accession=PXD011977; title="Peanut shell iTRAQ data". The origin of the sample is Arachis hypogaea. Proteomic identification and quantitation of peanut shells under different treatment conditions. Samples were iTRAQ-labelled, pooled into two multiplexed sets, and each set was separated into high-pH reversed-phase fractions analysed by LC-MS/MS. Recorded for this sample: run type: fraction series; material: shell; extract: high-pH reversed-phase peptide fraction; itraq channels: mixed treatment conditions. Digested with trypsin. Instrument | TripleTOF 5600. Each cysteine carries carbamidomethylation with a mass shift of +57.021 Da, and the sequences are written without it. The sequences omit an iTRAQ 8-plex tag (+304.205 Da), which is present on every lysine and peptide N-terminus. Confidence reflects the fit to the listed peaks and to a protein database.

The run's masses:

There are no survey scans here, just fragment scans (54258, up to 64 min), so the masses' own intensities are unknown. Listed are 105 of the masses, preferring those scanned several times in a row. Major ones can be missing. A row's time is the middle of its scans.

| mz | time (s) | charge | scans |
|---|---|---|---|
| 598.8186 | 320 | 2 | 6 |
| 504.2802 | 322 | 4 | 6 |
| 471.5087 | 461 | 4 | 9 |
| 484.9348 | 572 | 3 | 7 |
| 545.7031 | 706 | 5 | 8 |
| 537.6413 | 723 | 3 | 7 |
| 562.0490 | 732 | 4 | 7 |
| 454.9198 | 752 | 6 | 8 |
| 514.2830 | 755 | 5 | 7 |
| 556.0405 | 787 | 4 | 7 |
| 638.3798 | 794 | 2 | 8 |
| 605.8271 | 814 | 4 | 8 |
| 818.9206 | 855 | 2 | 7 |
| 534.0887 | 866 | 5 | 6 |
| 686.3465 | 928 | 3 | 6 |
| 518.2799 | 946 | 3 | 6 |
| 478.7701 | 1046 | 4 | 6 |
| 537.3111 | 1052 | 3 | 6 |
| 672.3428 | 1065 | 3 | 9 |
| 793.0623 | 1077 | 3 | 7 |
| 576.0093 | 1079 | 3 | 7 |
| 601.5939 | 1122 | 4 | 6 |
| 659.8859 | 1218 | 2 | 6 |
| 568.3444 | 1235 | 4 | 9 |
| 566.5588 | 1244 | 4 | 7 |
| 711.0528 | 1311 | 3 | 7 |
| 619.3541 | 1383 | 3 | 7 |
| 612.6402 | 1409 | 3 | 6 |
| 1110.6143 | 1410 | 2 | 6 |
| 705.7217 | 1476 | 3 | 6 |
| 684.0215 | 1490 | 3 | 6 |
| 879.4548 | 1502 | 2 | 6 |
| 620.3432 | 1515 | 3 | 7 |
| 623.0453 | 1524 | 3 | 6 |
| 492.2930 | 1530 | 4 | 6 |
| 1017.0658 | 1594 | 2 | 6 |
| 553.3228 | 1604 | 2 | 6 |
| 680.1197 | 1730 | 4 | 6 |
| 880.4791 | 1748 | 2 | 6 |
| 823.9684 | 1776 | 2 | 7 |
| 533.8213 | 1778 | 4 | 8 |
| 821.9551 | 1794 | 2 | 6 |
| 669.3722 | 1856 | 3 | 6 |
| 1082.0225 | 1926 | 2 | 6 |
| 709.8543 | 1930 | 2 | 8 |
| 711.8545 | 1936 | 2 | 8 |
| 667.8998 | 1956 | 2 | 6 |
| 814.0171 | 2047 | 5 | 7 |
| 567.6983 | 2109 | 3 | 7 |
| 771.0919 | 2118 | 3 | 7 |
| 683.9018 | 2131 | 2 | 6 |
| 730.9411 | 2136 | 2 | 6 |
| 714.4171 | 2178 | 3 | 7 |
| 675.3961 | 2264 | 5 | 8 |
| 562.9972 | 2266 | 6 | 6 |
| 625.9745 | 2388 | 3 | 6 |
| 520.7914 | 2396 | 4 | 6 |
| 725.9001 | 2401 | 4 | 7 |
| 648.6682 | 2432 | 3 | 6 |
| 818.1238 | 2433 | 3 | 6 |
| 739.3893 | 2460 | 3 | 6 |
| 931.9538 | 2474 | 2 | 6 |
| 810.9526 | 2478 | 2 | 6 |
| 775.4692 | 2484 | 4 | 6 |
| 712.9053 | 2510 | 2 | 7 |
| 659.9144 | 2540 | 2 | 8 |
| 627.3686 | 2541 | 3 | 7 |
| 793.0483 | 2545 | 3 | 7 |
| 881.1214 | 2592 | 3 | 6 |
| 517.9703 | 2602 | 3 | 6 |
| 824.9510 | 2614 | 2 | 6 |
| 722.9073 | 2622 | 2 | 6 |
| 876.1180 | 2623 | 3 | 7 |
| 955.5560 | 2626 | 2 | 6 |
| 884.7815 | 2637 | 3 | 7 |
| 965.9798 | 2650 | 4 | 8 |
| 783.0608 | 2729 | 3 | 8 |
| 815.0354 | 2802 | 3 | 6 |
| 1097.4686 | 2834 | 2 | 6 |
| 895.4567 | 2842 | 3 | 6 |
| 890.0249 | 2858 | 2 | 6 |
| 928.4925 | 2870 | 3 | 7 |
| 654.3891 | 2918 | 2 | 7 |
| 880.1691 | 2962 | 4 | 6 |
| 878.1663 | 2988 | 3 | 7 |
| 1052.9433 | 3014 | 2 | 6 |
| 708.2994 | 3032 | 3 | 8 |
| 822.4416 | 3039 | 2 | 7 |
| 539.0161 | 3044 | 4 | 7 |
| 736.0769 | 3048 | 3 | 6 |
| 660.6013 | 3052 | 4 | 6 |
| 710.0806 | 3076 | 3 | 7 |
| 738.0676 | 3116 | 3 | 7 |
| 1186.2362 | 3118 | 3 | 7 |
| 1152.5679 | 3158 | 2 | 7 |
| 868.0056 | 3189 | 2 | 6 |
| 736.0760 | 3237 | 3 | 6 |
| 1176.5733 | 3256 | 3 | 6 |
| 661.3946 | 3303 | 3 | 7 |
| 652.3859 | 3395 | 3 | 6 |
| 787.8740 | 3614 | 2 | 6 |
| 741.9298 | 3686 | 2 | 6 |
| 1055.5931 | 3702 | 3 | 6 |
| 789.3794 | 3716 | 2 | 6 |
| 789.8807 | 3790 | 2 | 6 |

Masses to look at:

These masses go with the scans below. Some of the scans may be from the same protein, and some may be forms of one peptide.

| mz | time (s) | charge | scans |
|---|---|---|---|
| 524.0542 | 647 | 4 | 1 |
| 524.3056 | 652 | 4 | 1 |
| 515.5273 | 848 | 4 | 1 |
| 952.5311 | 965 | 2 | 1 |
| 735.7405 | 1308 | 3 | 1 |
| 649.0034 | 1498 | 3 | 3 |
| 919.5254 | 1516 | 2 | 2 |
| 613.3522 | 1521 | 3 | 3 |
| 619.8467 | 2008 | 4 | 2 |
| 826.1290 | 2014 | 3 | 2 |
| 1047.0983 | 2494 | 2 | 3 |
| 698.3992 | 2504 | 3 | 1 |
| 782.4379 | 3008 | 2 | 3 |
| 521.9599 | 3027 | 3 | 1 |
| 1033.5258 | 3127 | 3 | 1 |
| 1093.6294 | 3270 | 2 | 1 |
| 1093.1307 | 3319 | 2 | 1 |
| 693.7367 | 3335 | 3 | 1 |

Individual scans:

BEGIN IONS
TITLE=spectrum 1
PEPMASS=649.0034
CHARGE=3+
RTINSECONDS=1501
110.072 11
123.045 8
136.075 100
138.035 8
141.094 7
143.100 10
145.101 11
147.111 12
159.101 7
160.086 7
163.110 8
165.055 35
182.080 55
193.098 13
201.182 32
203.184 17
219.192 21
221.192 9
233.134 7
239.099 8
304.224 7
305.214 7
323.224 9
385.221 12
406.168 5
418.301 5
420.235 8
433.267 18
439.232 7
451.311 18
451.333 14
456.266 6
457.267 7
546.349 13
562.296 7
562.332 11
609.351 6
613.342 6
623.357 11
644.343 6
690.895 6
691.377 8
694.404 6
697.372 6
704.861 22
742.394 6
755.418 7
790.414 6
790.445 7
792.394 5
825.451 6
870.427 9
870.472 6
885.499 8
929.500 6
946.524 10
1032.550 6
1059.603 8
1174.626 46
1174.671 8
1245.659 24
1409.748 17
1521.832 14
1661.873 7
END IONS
Identified fragments:
- y1+, 182.080
- y2+, 239.099
- b1+, 433.267
- b4+, 790.414
- b5+, 946.524
- b6+, 1059.603
- b7+, 1174.626
- b8+, 1245.659
- b9++, 704.861
- b10+, 1521.832
- b11++, 825.451
- y4-H2O+, 406.168
- b5-NH3+, 929.500
- imm(Y), 136.075
Possible peptides:
  QELDRLN(+0.98)AYIQGGY (prob. 0.95)
Protein: CBS domain-containing protein (Ahy_B07g087366, A0A444YBV0)

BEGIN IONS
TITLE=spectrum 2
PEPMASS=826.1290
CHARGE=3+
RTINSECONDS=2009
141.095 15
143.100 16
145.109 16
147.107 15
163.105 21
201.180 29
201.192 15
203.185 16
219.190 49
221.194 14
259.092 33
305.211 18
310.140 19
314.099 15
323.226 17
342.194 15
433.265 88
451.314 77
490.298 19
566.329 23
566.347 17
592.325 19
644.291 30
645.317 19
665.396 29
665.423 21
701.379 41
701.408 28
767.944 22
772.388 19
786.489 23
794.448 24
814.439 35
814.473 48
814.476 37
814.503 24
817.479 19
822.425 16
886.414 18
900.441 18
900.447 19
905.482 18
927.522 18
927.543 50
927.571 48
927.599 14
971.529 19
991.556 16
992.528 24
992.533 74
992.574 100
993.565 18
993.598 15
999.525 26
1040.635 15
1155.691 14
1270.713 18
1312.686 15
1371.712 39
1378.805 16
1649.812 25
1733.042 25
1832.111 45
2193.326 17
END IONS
Identified fragments:
- y1+, 451.314
- y2+, 566.347
- y3+, 665.423
- y4+, 794.448
- y6+, 992.574
- b1+, 433.265
- b2+, 490.298
- b4+, 701.379
- b5+, 814.473
- b6+, 927.543
- b7+, 1040.635
- b8+, 1155.691
- b9+, 1270.713
- cleaved tag, 305.211
Possible peptides:
  QGPNILLDDTLPTEVDK (prob. 0.99)
Protein: SNU114 homolog (Ahy_A01g001309, A0A445EN56)

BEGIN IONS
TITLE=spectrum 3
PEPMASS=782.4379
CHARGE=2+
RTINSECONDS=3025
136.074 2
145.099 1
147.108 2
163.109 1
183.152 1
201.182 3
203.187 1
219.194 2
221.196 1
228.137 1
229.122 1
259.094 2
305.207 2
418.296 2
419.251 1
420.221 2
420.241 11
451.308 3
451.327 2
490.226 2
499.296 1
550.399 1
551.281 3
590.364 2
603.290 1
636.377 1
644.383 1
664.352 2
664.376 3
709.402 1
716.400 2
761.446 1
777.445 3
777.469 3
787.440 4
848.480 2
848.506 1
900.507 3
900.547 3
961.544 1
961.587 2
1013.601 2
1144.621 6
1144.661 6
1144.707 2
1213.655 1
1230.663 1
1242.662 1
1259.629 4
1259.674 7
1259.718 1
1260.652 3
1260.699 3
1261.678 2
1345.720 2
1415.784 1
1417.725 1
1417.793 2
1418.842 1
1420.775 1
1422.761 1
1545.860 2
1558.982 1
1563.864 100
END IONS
Identified fragments:
- y4+, 490.226
- y6+, 716.400
- y7+, 787.440
- y8+, 900.507
- y9+, 1013.601
- y10+, 1144.621
- b1+, 420.241
- b2+, 551.281
- b3+, 664.376
- b4+, 777.445
- b5+, 848.480
- b6+, 961.587
- b9++, 644.383
- y2-H2O+, 259.094
- a3+, 636.377
- p+, 1563.864
Possible peptides:
  DMLLALLGREE (prob. 0.99)
Protein: Annexin (AnnAh2, A0A0F7CUC1)

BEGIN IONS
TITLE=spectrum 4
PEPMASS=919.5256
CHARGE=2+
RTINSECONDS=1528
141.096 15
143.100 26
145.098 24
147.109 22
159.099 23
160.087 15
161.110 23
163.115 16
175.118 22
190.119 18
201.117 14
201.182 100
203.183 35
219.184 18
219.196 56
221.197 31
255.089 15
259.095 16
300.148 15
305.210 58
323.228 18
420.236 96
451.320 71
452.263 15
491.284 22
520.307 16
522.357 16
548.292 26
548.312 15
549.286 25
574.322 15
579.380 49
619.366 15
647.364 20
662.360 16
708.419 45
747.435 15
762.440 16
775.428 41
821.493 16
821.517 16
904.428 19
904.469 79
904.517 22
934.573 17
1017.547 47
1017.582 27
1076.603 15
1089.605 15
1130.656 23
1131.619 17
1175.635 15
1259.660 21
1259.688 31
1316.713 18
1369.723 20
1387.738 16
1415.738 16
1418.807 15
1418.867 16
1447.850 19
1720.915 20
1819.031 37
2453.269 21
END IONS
Identified fragments:
- y1+, 451.320
- y2+, 522.357
- y3+, 579.380
- y4+, 708.419
- y5+, 821.493
- y6+, 934.573
- y10+, 1418.807
- b1+, 420.236
- b2+, 548.292
- b3+, 647.364
- b4+, 775.428
- b5+, 904.469
- b6+, 1017.547
- b7+, 1130.656
- b8+, 1259.688
- b9+, 1316.713
- b10+, 1387.738
- b10-H2O+, 1369.723
- a2+, 520.307
- a3+, 619.366
- a4+, 747.435
- cleaved tag, 305.210
Possible peptides:
  DQVQEILEGAK (prob. 0.99)
Protein: peptidylprolyl isomerase (Ahy_B07g088718, A0A444YFA4)

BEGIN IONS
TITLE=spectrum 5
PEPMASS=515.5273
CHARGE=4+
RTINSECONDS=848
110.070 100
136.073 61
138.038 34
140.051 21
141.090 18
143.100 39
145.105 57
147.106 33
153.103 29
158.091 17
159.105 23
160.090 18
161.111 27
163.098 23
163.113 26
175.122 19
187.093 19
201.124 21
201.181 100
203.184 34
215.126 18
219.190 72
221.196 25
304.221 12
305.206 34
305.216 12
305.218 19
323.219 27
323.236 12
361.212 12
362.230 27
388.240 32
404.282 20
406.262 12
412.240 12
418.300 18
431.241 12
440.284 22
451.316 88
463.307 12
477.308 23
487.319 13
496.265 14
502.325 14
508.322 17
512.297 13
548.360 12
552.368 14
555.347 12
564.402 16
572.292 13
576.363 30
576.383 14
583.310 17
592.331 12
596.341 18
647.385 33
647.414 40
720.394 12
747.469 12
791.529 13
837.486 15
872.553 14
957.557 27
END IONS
Identified fragments: -
Possible peptides: no peptide assigned

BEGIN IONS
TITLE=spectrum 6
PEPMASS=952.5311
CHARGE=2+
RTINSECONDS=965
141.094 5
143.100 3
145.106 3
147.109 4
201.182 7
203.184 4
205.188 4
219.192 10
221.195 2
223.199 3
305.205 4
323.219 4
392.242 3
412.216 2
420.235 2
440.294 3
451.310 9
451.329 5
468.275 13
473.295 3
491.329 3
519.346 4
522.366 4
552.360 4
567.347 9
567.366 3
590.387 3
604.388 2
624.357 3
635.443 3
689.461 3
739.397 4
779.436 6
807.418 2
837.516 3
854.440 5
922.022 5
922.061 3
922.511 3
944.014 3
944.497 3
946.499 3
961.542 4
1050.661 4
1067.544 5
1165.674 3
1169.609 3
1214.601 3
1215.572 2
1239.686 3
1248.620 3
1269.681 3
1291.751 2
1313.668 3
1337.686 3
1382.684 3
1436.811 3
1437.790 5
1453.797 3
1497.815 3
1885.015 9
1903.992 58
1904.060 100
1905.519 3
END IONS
Identified fragments:
- y1+, 451.310
- y3+, 635.443
- y7+, 1050.661
- y8+, 1165.674
- y11+, 1436.811
- b1+, 468.275
- b2+, 567.347
- b3+, 624.357
- b4+, 739.397
- b7+, 1067.544
- b10+, 1382.684
- p-NH3++, 944.014
- p+, 1904.060
Possible peptides:
  YVGDDVNTTLAK (prob. 0.99)
Protein: Annexin (AnnAh2, A0A0F7CUC1)

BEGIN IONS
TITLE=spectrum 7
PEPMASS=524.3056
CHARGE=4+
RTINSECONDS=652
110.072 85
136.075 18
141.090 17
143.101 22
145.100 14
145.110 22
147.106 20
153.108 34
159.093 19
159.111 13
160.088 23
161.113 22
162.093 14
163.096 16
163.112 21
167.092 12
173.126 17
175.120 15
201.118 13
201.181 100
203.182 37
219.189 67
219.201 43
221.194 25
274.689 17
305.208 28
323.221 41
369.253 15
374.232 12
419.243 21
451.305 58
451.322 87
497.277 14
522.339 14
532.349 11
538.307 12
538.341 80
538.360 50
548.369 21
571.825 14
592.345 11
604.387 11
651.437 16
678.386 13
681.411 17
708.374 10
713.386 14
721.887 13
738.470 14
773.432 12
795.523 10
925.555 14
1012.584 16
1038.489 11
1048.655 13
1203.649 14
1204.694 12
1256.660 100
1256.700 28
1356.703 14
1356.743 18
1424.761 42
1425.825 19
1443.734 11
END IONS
Identified fragments:
- y1+, 451.322
- y2+, 538.341
- y3+, 651.437
- y4+, 738.470
- y10+, 1356.703
- b6+, 1256.660
- b7++, 678.386
- b8++, 721.887
- b8-H2O+, 1424.761
- b8-NH3++, 713.386
Possible peptides:
  KGMSEDVSISK with an M+1 precursor (prob. 0.99)
Protein: SNU114 homolog (Ahy_A01g001309, A0A445EN56)

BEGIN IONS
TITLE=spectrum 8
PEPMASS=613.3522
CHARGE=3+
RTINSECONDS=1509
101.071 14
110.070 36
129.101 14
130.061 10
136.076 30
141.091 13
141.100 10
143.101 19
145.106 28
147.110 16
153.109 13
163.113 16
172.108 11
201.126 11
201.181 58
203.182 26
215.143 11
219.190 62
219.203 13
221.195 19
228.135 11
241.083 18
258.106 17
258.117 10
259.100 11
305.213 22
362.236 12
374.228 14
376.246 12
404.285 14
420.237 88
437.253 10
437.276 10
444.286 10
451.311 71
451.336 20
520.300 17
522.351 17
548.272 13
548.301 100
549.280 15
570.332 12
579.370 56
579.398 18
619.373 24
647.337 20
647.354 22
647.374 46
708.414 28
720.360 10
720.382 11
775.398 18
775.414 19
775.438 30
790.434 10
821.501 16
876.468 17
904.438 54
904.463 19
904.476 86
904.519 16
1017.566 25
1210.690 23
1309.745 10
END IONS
Same neutral mass as scan 4, at another charge and at about the same time. Shared peaks include scan 4's b4+, b5+, b6+, y1+, y2+, y3+, y4+ and y5+.
Identified fragments:
- y1+, 451.311
- y2+, 522.351
- y3+, 579.370
- y4+, 708.414
- y5+, 821.501
- b1+, 420.237
- b2+, 548.301
- b3+, 647.374
- b4+, 775.414
- b5+, 904.463
- b6+, 1017.566
- a2+, 520.300
- a3+, 619.373
- a5+, 876.468
- EGA internal, 258.106
- imm(Q), 101.071
- cleaved tag, 305.213
Possible peptides:
  DQVQEILEGAK (prob. 0.99)
Protein: peptidylprolyl isomerase (Ahy_B07g088718, A0A444YFA4)

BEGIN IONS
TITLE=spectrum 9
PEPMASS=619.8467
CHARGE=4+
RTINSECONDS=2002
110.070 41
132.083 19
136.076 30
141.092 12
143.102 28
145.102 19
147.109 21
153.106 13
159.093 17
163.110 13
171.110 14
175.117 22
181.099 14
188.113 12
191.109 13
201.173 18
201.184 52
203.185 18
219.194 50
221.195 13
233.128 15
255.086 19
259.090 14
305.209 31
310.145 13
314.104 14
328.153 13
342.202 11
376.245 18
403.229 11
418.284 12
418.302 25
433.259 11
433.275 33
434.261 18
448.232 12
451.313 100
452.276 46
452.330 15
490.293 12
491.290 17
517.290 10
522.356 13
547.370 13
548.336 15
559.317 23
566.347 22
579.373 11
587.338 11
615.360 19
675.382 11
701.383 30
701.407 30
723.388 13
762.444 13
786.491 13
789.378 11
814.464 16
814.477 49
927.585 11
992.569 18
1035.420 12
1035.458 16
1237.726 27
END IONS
Same neutral mass as scan 2, in a different charge state and at about the same time. The peaks in common include scan 2's b1+, b2+, b4+, b5+, y1+, y2+ and y6+.
Identified fragments:
- y1+, 451.313
- y2+, 566.347
- y6+, 992.569
- b1+, 433.275
- b2+, 490.293
- b3+, 587.338
- b4+, 701.383
- b5+, 814.477
- y2-H2O+, 548.336
- PTE internal, 328.153
- LLD internal, 342.202
Possible peptides:
  QGPNILLDDTLPTEVDK (prob. 0.99)
Protein: SNU114 homolog (Ahy_A01g001309, A0A445EN56)

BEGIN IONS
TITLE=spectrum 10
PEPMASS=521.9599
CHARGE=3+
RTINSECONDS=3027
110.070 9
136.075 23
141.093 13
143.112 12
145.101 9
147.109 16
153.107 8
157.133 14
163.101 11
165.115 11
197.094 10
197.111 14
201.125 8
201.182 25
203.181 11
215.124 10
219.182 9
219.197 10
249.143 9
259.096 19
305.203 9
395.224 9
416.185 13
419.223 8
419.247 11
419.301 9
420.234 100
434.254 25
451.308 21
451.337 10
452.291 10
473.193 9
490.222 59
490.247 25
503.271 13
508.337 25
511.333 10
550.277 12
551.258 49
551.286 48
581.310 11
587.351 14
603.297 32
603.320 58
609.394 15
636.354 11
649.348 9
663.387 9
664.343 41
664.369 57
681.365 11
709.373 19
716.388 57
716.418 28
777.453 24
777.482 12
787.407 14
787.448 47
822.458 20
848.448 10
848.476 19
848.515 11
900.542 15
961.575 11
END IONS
The same neutral mass as scan 3, in a different charge state and at about the same time. The peaks in common include that scan's b2+, b3+, b4+, b5+, b6+, y4+, y6+ and y7+.
Identified fragments:
- y4+, 490.222
- y5+, 603.320
- y6+, 716.388
- y7+, 787.448
- b1+, 420.234
- b2+, 551.286
- b3+, 664.369
- b4+, 777.453
- b5+, 848.476
- b6+, 961.575
- y2-H2O+, 259.096
- y3-NH3+, 416.185
- y4-NH3+, 473.193
Possible peptides:
  DMLLALLGREE (prob. 0.99)
Protein: Annexin (AnnAh2, A0A0F7CUC1)

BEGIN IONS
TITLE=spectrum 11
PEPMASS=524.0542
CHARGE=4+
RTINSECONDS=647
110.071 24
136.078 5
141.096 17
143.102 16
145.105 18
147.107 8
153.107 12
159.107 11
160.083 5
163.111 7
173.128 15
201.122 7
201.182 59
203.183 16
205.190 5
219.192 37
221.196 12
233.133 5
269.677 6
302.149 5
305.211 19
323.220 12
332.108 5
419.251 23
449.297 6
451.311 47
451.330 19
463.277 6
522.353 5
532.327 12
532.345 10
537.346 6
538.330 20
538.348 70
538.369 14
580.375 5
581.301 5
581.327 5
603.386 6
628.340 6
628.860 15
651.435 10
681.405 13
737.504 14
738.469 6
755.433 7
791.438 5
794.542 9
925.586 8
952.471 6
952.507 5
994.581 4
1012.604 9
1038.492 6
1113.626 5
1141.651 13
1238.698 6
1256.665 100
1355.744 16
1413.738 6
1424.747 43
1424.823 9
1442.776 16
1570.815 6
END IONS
Identified fragments:
- y1+, 451.311
- y2+, 538.348
- y2++, 269.677
- y3+, 651.435
- y4+, 738.469
- b1+, 737.504
- b2+, 794.542
- b3+, 925.586
- b4+, 1012.604
- b5+, 1141.651
- b6+, 1256.665
- b7+, 1355.744
- b8+, 1442.776
- b4-H2O+, 994.581
- b8-H2O+, 1424.747
- SI-CO internal, 173.128
- SI internal, 201.122
- SED internal, 332.108
- cleaved tag, 305.211
Possible peptides:
  KGMSEDVSISK (prob. 0.99)
Protein: SNU114 homolog (Ahy_A01g001309, A0A445EN56)

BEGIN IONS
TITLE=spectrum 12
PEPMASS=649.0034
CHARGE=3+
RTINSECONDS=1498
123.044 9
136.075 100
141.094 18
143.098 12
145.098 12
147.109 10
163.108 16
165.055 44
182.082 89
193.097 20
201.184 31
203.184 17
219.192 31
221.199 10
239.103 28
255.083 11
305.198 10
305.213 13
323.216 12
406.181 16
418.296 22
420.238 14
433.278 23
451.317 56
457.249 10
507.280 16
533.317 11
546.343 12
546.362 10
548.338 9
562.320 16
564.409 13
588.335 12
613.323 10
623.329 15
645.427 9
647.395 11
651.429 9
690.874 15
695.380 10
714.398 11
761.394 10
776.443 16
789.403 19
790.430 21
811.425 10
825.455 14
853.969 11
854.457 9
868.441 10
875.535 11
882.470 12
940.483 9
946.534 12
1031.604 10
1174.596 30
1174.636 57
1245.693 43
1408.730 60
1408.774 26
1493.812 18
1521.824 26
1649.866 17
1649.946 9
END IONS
The same precursor as scan 1 and at about the same time. The peaks in common include that scan's b1+, b4+, b5+, b7+, b10+, b11++, y1+ and y2+.
Identified fragments:
- y1+, 182.082
- y2+, 239.103
- b1+, 433.278
- b2+, 562.320
- b4+, 790.430
- b5+, 946.534
- b7+, 1174.636
- b8+, 1245.693
- b8++, 623.329
- b9+, 1408.730
- b10+, 1521.824
- b11+, 1649.866
- b11++, 825.455
- b12++, 853.969
- b13++, 882.470
- a3+, 647.395
- imm(Y), 136.075
- cleaved tag, 305.213
Possible peptides:
  QELDRLN(+0.98)AYIQGGY (prob. 0.98)
Protein: CBS domain-containing protein (Ahy_B07g087366, A0A444YBV0)

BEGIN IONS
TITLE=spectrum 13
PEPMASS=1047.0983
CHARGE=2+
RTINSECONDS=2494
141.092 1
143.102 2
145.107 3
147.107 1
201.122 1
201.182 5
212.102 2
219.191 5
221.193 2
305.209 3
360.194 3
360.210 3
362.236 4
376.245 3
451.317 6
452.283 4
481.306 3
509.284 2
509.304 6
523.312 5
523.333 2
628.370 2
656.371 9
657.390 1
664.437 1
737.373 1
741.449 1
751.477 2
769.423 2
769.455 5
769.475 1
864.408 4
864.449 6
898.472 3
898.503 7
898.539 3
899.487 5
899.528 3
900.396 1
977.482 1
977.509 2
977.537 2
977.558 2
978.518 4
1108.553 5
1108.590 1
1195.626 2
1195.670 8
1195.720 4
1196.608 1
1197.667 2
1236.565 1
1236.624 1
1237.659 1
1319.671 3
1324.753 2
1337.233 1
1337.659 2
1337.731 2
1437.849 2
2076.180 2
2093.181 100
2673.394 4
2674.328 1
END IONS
Identified fragments:
- y1+, 451.317
- y3+, 664.437
- y5+, 898.539
- y8+, 1195.720
- y9+, 1324.753
- y10+, 1437.849
- b1+, 362.236
- b2+, 509.304
- b3+, 656.371
- b4+, 769.455
- b5+, 898.503
- b8+, 1195.670
- b6-H2O+, 977.537
- a2+, 481.306
- a3+, 628.370
Possible peptides:
  GFFIEPTVFSNVK (prob. 0.99)
Protein: aldehyde dehydrogenase (NAD(+)) (Ahy_B01g054897, A0A445AUI1)

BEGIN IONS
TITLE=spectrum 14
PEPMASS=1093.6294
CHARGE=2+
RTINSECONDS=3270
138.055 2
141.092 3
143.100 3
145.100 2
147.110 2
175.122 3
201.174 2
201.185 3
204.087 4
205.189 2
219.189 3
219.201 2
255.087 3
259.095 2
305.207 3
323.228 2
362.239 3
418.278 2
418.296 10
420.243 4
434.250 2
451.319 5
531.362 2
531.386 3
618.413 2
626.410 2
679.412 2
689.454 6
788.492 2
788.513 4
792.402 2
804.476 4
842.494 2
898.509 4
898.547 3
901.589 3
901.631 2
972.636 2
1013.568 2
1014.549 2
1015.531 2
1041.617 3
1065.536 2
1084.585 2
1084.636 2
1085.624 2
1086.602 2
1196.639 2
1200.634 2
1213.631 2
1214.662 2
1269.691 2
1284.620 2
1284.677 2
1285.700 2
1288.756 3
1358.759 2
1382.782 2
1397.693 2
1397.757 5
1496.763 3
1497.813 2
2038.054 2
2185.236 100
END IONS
Identified fragments:
- y1+, 175.122
- y6+, 626.410
- y10+, 898.509
- y12+, 1084.585
- y13+, 1213.631
- y14+, 1284.677
- y15+, 1397.757
- b1+, 418.296
- b2+, 531.386
- b3+, 618.413
- b4+, 689.454
- b5+, 788.513
- b6+, 901.589
- b7+, 972.636
- b11+, 1358.759
- p-NH3++, 1084.636
Possible peptides:
  LISAVIAEADAGGSPALVAR with an M+1 precursor (prob. 0.99)
Protein: K Homology domain-containing protein (Ahy_A05g024797, A0A445D6N7)

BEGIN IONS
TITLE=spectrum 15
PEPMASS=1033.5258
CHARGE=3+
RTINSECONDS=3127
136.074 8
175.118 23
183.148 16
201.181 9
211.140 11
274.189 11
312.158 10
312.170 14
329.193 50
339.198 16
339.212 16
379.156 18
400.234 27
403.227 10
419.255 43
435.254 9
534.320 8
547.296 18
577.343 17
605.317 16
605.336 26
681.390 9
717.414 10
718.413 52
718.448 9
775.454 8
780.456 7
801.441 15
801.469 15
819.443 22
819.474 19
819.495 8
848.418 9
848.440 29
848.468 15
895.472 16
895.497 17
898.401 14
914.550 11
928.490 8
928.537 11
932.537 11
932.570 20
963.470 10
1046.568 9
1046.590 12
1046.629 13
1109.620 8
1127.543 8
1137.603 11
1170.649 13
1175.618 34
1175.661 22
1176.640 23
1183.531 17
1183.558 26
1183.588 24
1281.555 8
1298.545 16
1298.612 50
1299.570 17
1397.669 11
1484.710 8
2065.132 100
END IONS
Identified fragments:
- y1+, 175.118
- y3+, 329.193
- y4+, 400.234
- y5+, 547.296
- y7+, 717.414
- y8+, 848.440
- y9+, 963.470
- y11+, 1183.558
- y13+, 1397.669
- y14+, 1484.710
- b1+, 419.255
- b2+, 605.336
- b3+, 718.413
- b4+, 819.474
- b5+, 932.537
- b6+, 1046.590
- b7+, 1175.618
- y3-NH3+, 312.170
- y12-NH3+, 1281.555
- b4-H2O+, 801.469
- b5-H2O+, 914.550
- a2+, 577.343
- imm(Y), 136.074
Possible peptides:
  NWITINEPLQTSVN(+0.98)GYDMGIFAPGR (prob. 0.90)
Protein: Beta-glucosidase (Ahy_B08g090291, A0A444XZY0)

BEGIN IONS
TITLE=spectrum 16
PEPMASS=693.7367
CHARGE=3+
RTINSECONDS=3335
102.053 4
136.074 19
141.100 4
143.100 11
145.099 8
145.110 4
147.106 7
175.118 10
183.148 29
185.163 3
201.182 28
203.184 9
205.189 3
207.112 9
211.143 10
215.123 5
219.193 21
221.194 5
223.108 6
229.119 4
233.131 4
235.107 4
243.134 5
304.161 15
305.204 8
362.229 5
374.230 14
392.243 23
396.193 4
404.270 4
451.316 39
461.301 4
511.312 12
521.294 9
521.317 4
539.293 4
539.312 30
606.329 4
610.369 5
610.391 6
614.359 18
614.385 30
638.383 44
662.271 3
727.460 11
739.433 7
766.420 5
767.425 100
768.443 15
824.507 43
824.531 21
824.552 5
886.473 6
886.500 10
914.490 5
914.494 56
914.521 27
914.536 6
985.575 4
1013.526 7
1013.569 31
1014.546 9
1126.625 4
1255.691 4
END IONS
Identified fragments:
- y1+, 451.316
- y2+, 614.385
- y3+, 727.460
- y4+, 824.507
- b1+, 392.243
- b2+, 539.312
- b3+, 638.383
- b4+, 767.425
- b5+, 914.494
- b6+, 1013.569
- b7+, 1126.625
- b8+, 1255.691
- b2-H2O+, 521.294
- a2+, 511.312
- a3+, 610.391
- a4+, 739.433
- a5+, 886.500
- PL-CO internal, 183.148
- PL internal, 211.143
- VE internal, 229.119
- LE internal, 243.134
- imm(Y), 136.074
Possible peptides:
  SFVEFVLEPLYK (prob. 0.99)
Protein: SNU114 homolog (Ahy_A01g001309, A0A445EN56)

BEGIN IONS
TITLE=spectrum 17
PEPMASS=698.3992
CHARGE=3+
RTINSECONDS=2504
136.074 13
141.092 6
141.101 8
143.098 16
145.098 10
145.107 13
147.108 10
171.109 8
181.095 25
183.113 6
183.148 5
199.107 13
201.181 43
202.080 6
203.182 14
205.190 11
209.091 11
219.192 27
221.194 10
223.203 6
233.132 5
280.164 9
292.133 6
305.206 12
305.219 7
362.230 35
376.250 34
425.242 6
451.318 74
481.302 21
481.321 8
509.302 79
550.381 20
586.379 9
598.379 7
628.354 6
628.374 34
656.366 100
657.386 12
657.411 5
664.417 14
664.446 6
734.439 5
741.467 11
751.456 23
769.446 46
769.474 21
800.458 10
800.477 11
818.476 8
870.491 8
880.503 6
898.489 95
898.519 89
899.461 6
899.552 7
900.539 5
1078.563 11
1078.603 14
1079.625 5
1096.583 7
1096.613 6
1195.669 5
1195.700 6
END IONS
Same neutral mass as scan 13, at another charge and at about the same time. The peaks in common include that scan's b2+, b3+, b4+, b5+, b8+, y1+, y5+ and y8+.
Identified fragments:
- y1+, 451.318
- y2+, 550.381
- y3+, 664.417
- y4+, 751.456
- y5+, 898.519
- y8+, 1195.700
- b1+, 362.230
- b2+, 509.302
- b3+, 656.366
- b4+, 769.446
- b5+, 898.489
- b7+, 1096.613
- b8+, 1195.669
- y4-NH3+, 734.439
- y5-H2O+, 880.503
- b7-H2O+, 1078.603
- a2+, 481.302
- a3+, 628.374
- a5+, 870.491
- PT-H2O internal, 181.095
- PT internal, 199.107
- SN internal, 202.080
Possible peptides:
  GFFIEPTVFSNVK (prob. 0.99)
Protein: aldehyde dehydrogenase (NAD(+)) (Ahy_B01g054897, A0A445AUI1)

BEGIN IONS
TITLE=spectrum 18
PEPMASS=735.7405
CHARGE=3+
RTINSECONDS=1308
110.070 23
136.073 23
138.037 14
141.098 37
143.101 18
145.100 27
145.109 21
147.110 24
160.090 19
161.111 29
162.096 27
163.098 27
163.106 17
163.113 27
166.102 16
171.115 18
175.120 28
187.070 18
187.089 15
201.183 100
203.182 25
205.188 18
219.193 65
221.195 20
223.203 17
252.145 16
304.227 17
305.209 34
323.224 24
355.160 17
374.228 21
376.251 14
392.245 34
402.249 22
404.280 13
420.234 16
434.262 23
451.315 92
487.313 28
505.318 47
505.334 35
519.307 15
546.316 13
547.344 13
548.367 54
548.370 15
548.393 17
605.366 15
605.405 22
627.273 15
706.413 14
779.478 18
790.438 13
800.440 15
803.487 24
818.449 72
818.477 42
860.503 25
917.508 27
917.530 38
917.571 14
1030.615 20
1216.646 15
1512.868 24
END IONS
Identified fragments:
- y1+, 451.315
- y2+, 548.370
- y5+, 803.487
- y5++, 402.249
- y6+, 860.503
- b1+, 392.245
- b2+, 505.334
- b5+, 818.449
- b6+, 917.530
- b7+, 1030.615
- b2-H2O+, 487.313
- b5-H2O+, 800.440
- cleaved tag, 305.209
Possible peptides:
  SLPSEVLGEEGPTGPK (prob. 0.99)
Protein: Vacuolar protein sorting-associated protein (Ahy_A07g036073, A0A445CF68)

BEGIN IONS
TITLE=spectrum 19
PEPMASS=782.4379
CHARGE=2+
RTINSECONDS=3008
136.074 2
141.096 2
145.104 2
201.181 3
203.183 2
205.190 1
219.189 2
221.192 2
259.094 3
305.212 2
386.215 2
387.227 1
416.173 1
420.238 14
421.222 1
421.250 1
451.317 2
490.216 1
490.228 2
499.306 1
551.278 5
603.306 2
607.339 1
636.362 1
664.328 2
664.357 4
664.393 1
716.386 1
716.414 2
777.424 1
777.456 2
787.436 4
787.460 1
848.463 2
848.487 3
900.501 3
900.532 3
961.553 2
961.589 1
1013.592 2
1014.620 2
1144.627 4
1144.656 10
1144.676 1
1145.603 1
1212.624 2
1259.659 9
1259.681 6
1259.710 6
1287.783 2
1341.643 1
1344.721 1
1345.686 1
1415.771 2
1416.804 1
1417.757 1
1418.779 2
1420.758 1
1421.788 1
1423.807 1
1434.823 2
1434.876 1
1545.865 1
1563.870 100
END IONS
Same precursor as scan 3 and at about the same time. The peaks in common include scan 3's b4+, b5+, y4+, y6+, y7+, y8+, y9+ and y10+.
Identified fragments:
- y4+, 490.228
- y5+, 603.306
- y6+, 716.386
- y7+, 787.436
- y8+, 900.501
- y9+, 1013.592
- y10+, 1144.627
- b1+, 420.238
- b2+, 551.278
- b3+, 664.357
- b4+, 777.456
- b5+, 848.487
- b6+, 961.553
- b9+, 1287.783
- b10+, 1416.804
- y2-H2O+, 259.094
- y3-NH3+, 416.173
- a3+, 636.362
- p+, 1563.870
- cleaved tag, 305.212
Possible peptides:
  DMLLALLGREE (prob. 0.99)
Protein: Annexin (AnnAh2, A0A0F7CUC1)

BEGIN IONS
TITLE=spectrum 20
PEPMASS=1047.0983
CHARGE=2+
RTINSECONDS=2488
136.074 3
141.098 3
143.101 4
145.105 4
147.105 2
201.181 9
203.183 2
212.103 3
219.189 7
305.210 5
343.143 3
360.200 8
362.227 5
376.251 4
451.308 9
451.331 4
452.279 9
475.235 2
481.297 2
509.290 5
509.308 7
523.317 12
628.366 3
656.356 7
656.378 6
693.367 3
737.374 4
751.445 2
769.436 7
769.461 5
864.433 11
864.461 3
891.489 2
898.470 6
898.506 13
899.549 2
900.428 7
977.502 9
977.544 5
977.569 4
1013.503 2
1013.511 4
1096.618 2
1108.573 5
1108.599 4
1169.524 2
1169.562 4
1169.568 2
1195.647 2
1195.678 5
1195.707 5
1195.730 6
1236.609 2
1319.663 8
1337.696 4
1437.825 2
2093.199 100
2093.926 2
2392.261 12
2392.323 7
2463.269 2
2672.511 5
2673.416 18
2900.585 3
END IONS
Same precursor as scan 13 and at about the same time. The peaks in common include that scan's b2+, b3+, b4+, b5+, b8+, y8+ and y10+.
Identified fragments:
- y8+, 1195.707
- y10+, 1437.825
- b2+, 509.308
- b3+, 656.378
- b4+, 769.461
- b5+, 898.506
- b7+, 1096.618
- b8+, 1195.678
- b4-H2O+, 751.445
- b6-H2O+, 977.544
- p+, 2093.199
Possible peptides:
  GFFIEPTVFSNVK (prob. 0.90)
Protein: aldehyde dehydrogenase (NAD(+)) (Ahy_B01g054897, A0A445AUI1)

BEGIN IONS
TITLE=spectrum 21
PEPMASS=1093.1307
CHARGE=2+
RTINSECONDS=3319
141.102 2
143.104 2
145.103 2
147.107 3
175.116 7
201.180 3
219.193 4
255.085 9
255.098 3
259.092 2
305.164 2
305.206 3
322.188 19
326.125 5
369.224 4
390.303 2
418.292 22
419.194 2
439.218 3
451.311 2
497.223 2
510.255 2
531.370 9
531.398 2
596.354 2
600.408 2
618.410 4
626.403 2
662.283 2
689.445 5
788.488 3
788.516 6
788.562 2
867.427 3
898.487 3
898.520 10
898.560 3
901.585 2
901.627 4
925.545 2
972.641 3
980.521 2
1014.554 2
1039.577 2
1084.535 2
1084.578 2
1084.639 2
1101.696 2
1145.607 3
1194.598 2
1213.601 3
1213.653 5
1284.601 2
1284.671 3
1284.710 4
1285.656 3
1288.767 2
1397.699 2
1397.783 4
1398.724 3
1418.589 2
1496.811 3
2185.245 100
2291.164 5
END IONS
Identified fragments:
- y1+, 175.116
- y6+, 626.403
- y10+, 898.520
- y12+, 1084.578
- y13+, 1213.601
- y14+, 1284.671
- y16+, 1496.811
- b1+, 418.292
- b3+, 618.410
- b4+, 689.445
- b5+, 788.516
- b6+, 901.585
- b7+, 972.641
- b8+, 1101.696
- b3-H2O+, 600.408
- b12-H2O+, 1397.783
- a1+, 390.303
- p+, 2185.245
Possible peptides:
  LISAVIAEADAGGSPALVAR (prob. 0.99)
Protein: K Homology domain-containing protein (Ahy_A05g024797, A0A445D6N7)

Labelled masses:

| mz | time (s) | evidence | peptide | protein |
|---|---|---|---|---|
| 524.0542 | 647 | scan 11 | KGMSEDVSISK | SNU114 homolog (A0A445EN56) |
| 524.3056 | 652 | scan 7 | KGMSEDVSISK with an M+1 precursor | SNU114 homolog (A0A445EN56) |
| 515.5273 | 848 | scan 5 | unassigned | - |
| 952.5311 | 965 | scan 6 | YVGDDVNTTLAK | AnnAh2 |
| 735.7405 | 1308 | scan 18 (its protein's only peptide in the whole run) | SLPSEVLGEEGPTGPK | Vacuolar protein sorting-associated protein (A0A445CF68) (rests on one peptide) |
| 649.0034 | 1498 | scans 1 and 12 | QELDRLN(+0.98)AYIQGGY | CBS domain-containing protein (A0A444YBV0) |
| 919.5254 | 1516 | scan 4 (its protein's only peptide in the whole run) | DQVQEILEGAK | peptidylprolyl isomerase (A0A444YFA4) (rests on one peptide) |
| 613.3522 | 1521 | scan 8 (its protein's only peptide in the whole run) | DQVQEILEGAK | peptidylprolyl isomerase (A0A444YFA4) (rests on one peptide) |
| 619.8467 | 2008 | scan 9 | QGPNILLDDTLPTEVDK | SNU114 homolog (A0A445EN56) |
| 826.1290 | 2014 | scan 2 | QGPNILLDDTLPTEVDK | SNU114 homolog (A0A445EN56) |
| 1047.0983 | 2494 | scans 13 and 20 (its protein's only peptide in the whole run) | GFFIEPTVFSNVK | aldehyde dehydrogenase (NAD(+)) (A0A445AUI1) (rests on one peptide) |
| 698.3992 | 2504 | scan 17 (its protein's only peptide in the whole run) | GFFIEPTVFSNVK | aldehyde dehydrogenase (NAD(+)) (A0A445AUI1) (rests on one peptide) |
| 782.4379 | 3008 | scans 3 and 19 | DMLLALLGREE | AnnAh2 |
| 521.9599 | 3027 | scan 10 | DMLLALLGREE | AnnAh2 |
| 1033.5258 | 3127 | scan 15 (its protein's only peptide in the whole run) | NWITINEPLQTSVN(+0.98)GYDMGIFAPGR | Beta-glucosidase (A0A444XZY0) (rests on one peptide) |
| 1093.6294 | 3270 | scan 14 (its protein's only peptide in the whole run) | LISAVIAEADAGGSPALVAR with an M+1 precursor | K Homology domain-containing protein (A0A445D6N7) (rests on one peptide) |
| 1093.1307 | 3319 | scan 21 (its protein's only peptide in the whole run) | LISAVIAEADAGGSPALVAR | K Homology domain-containing protein (A0A445D6N7) (rests on one peptide) |
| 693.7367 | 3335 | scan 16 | SFVEFVLEPLYK | SNU114 homolog (A0A445EN56) |

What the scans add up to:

- Scans 2, 7, 9, 11 and 16: 3 peptides of SNU114 homolog (Ahy_A01g001309, A0A445EN56). These scans cover residues 392-403, 764-780 and 965-975 of its 997 residues.
- Scans 3, 6, 10 and 19: 2 peptides of Annexin (AnnAh2, A0A0F7CUC1). These scans cover residues 160-171 and 307-317 of its 317 residues.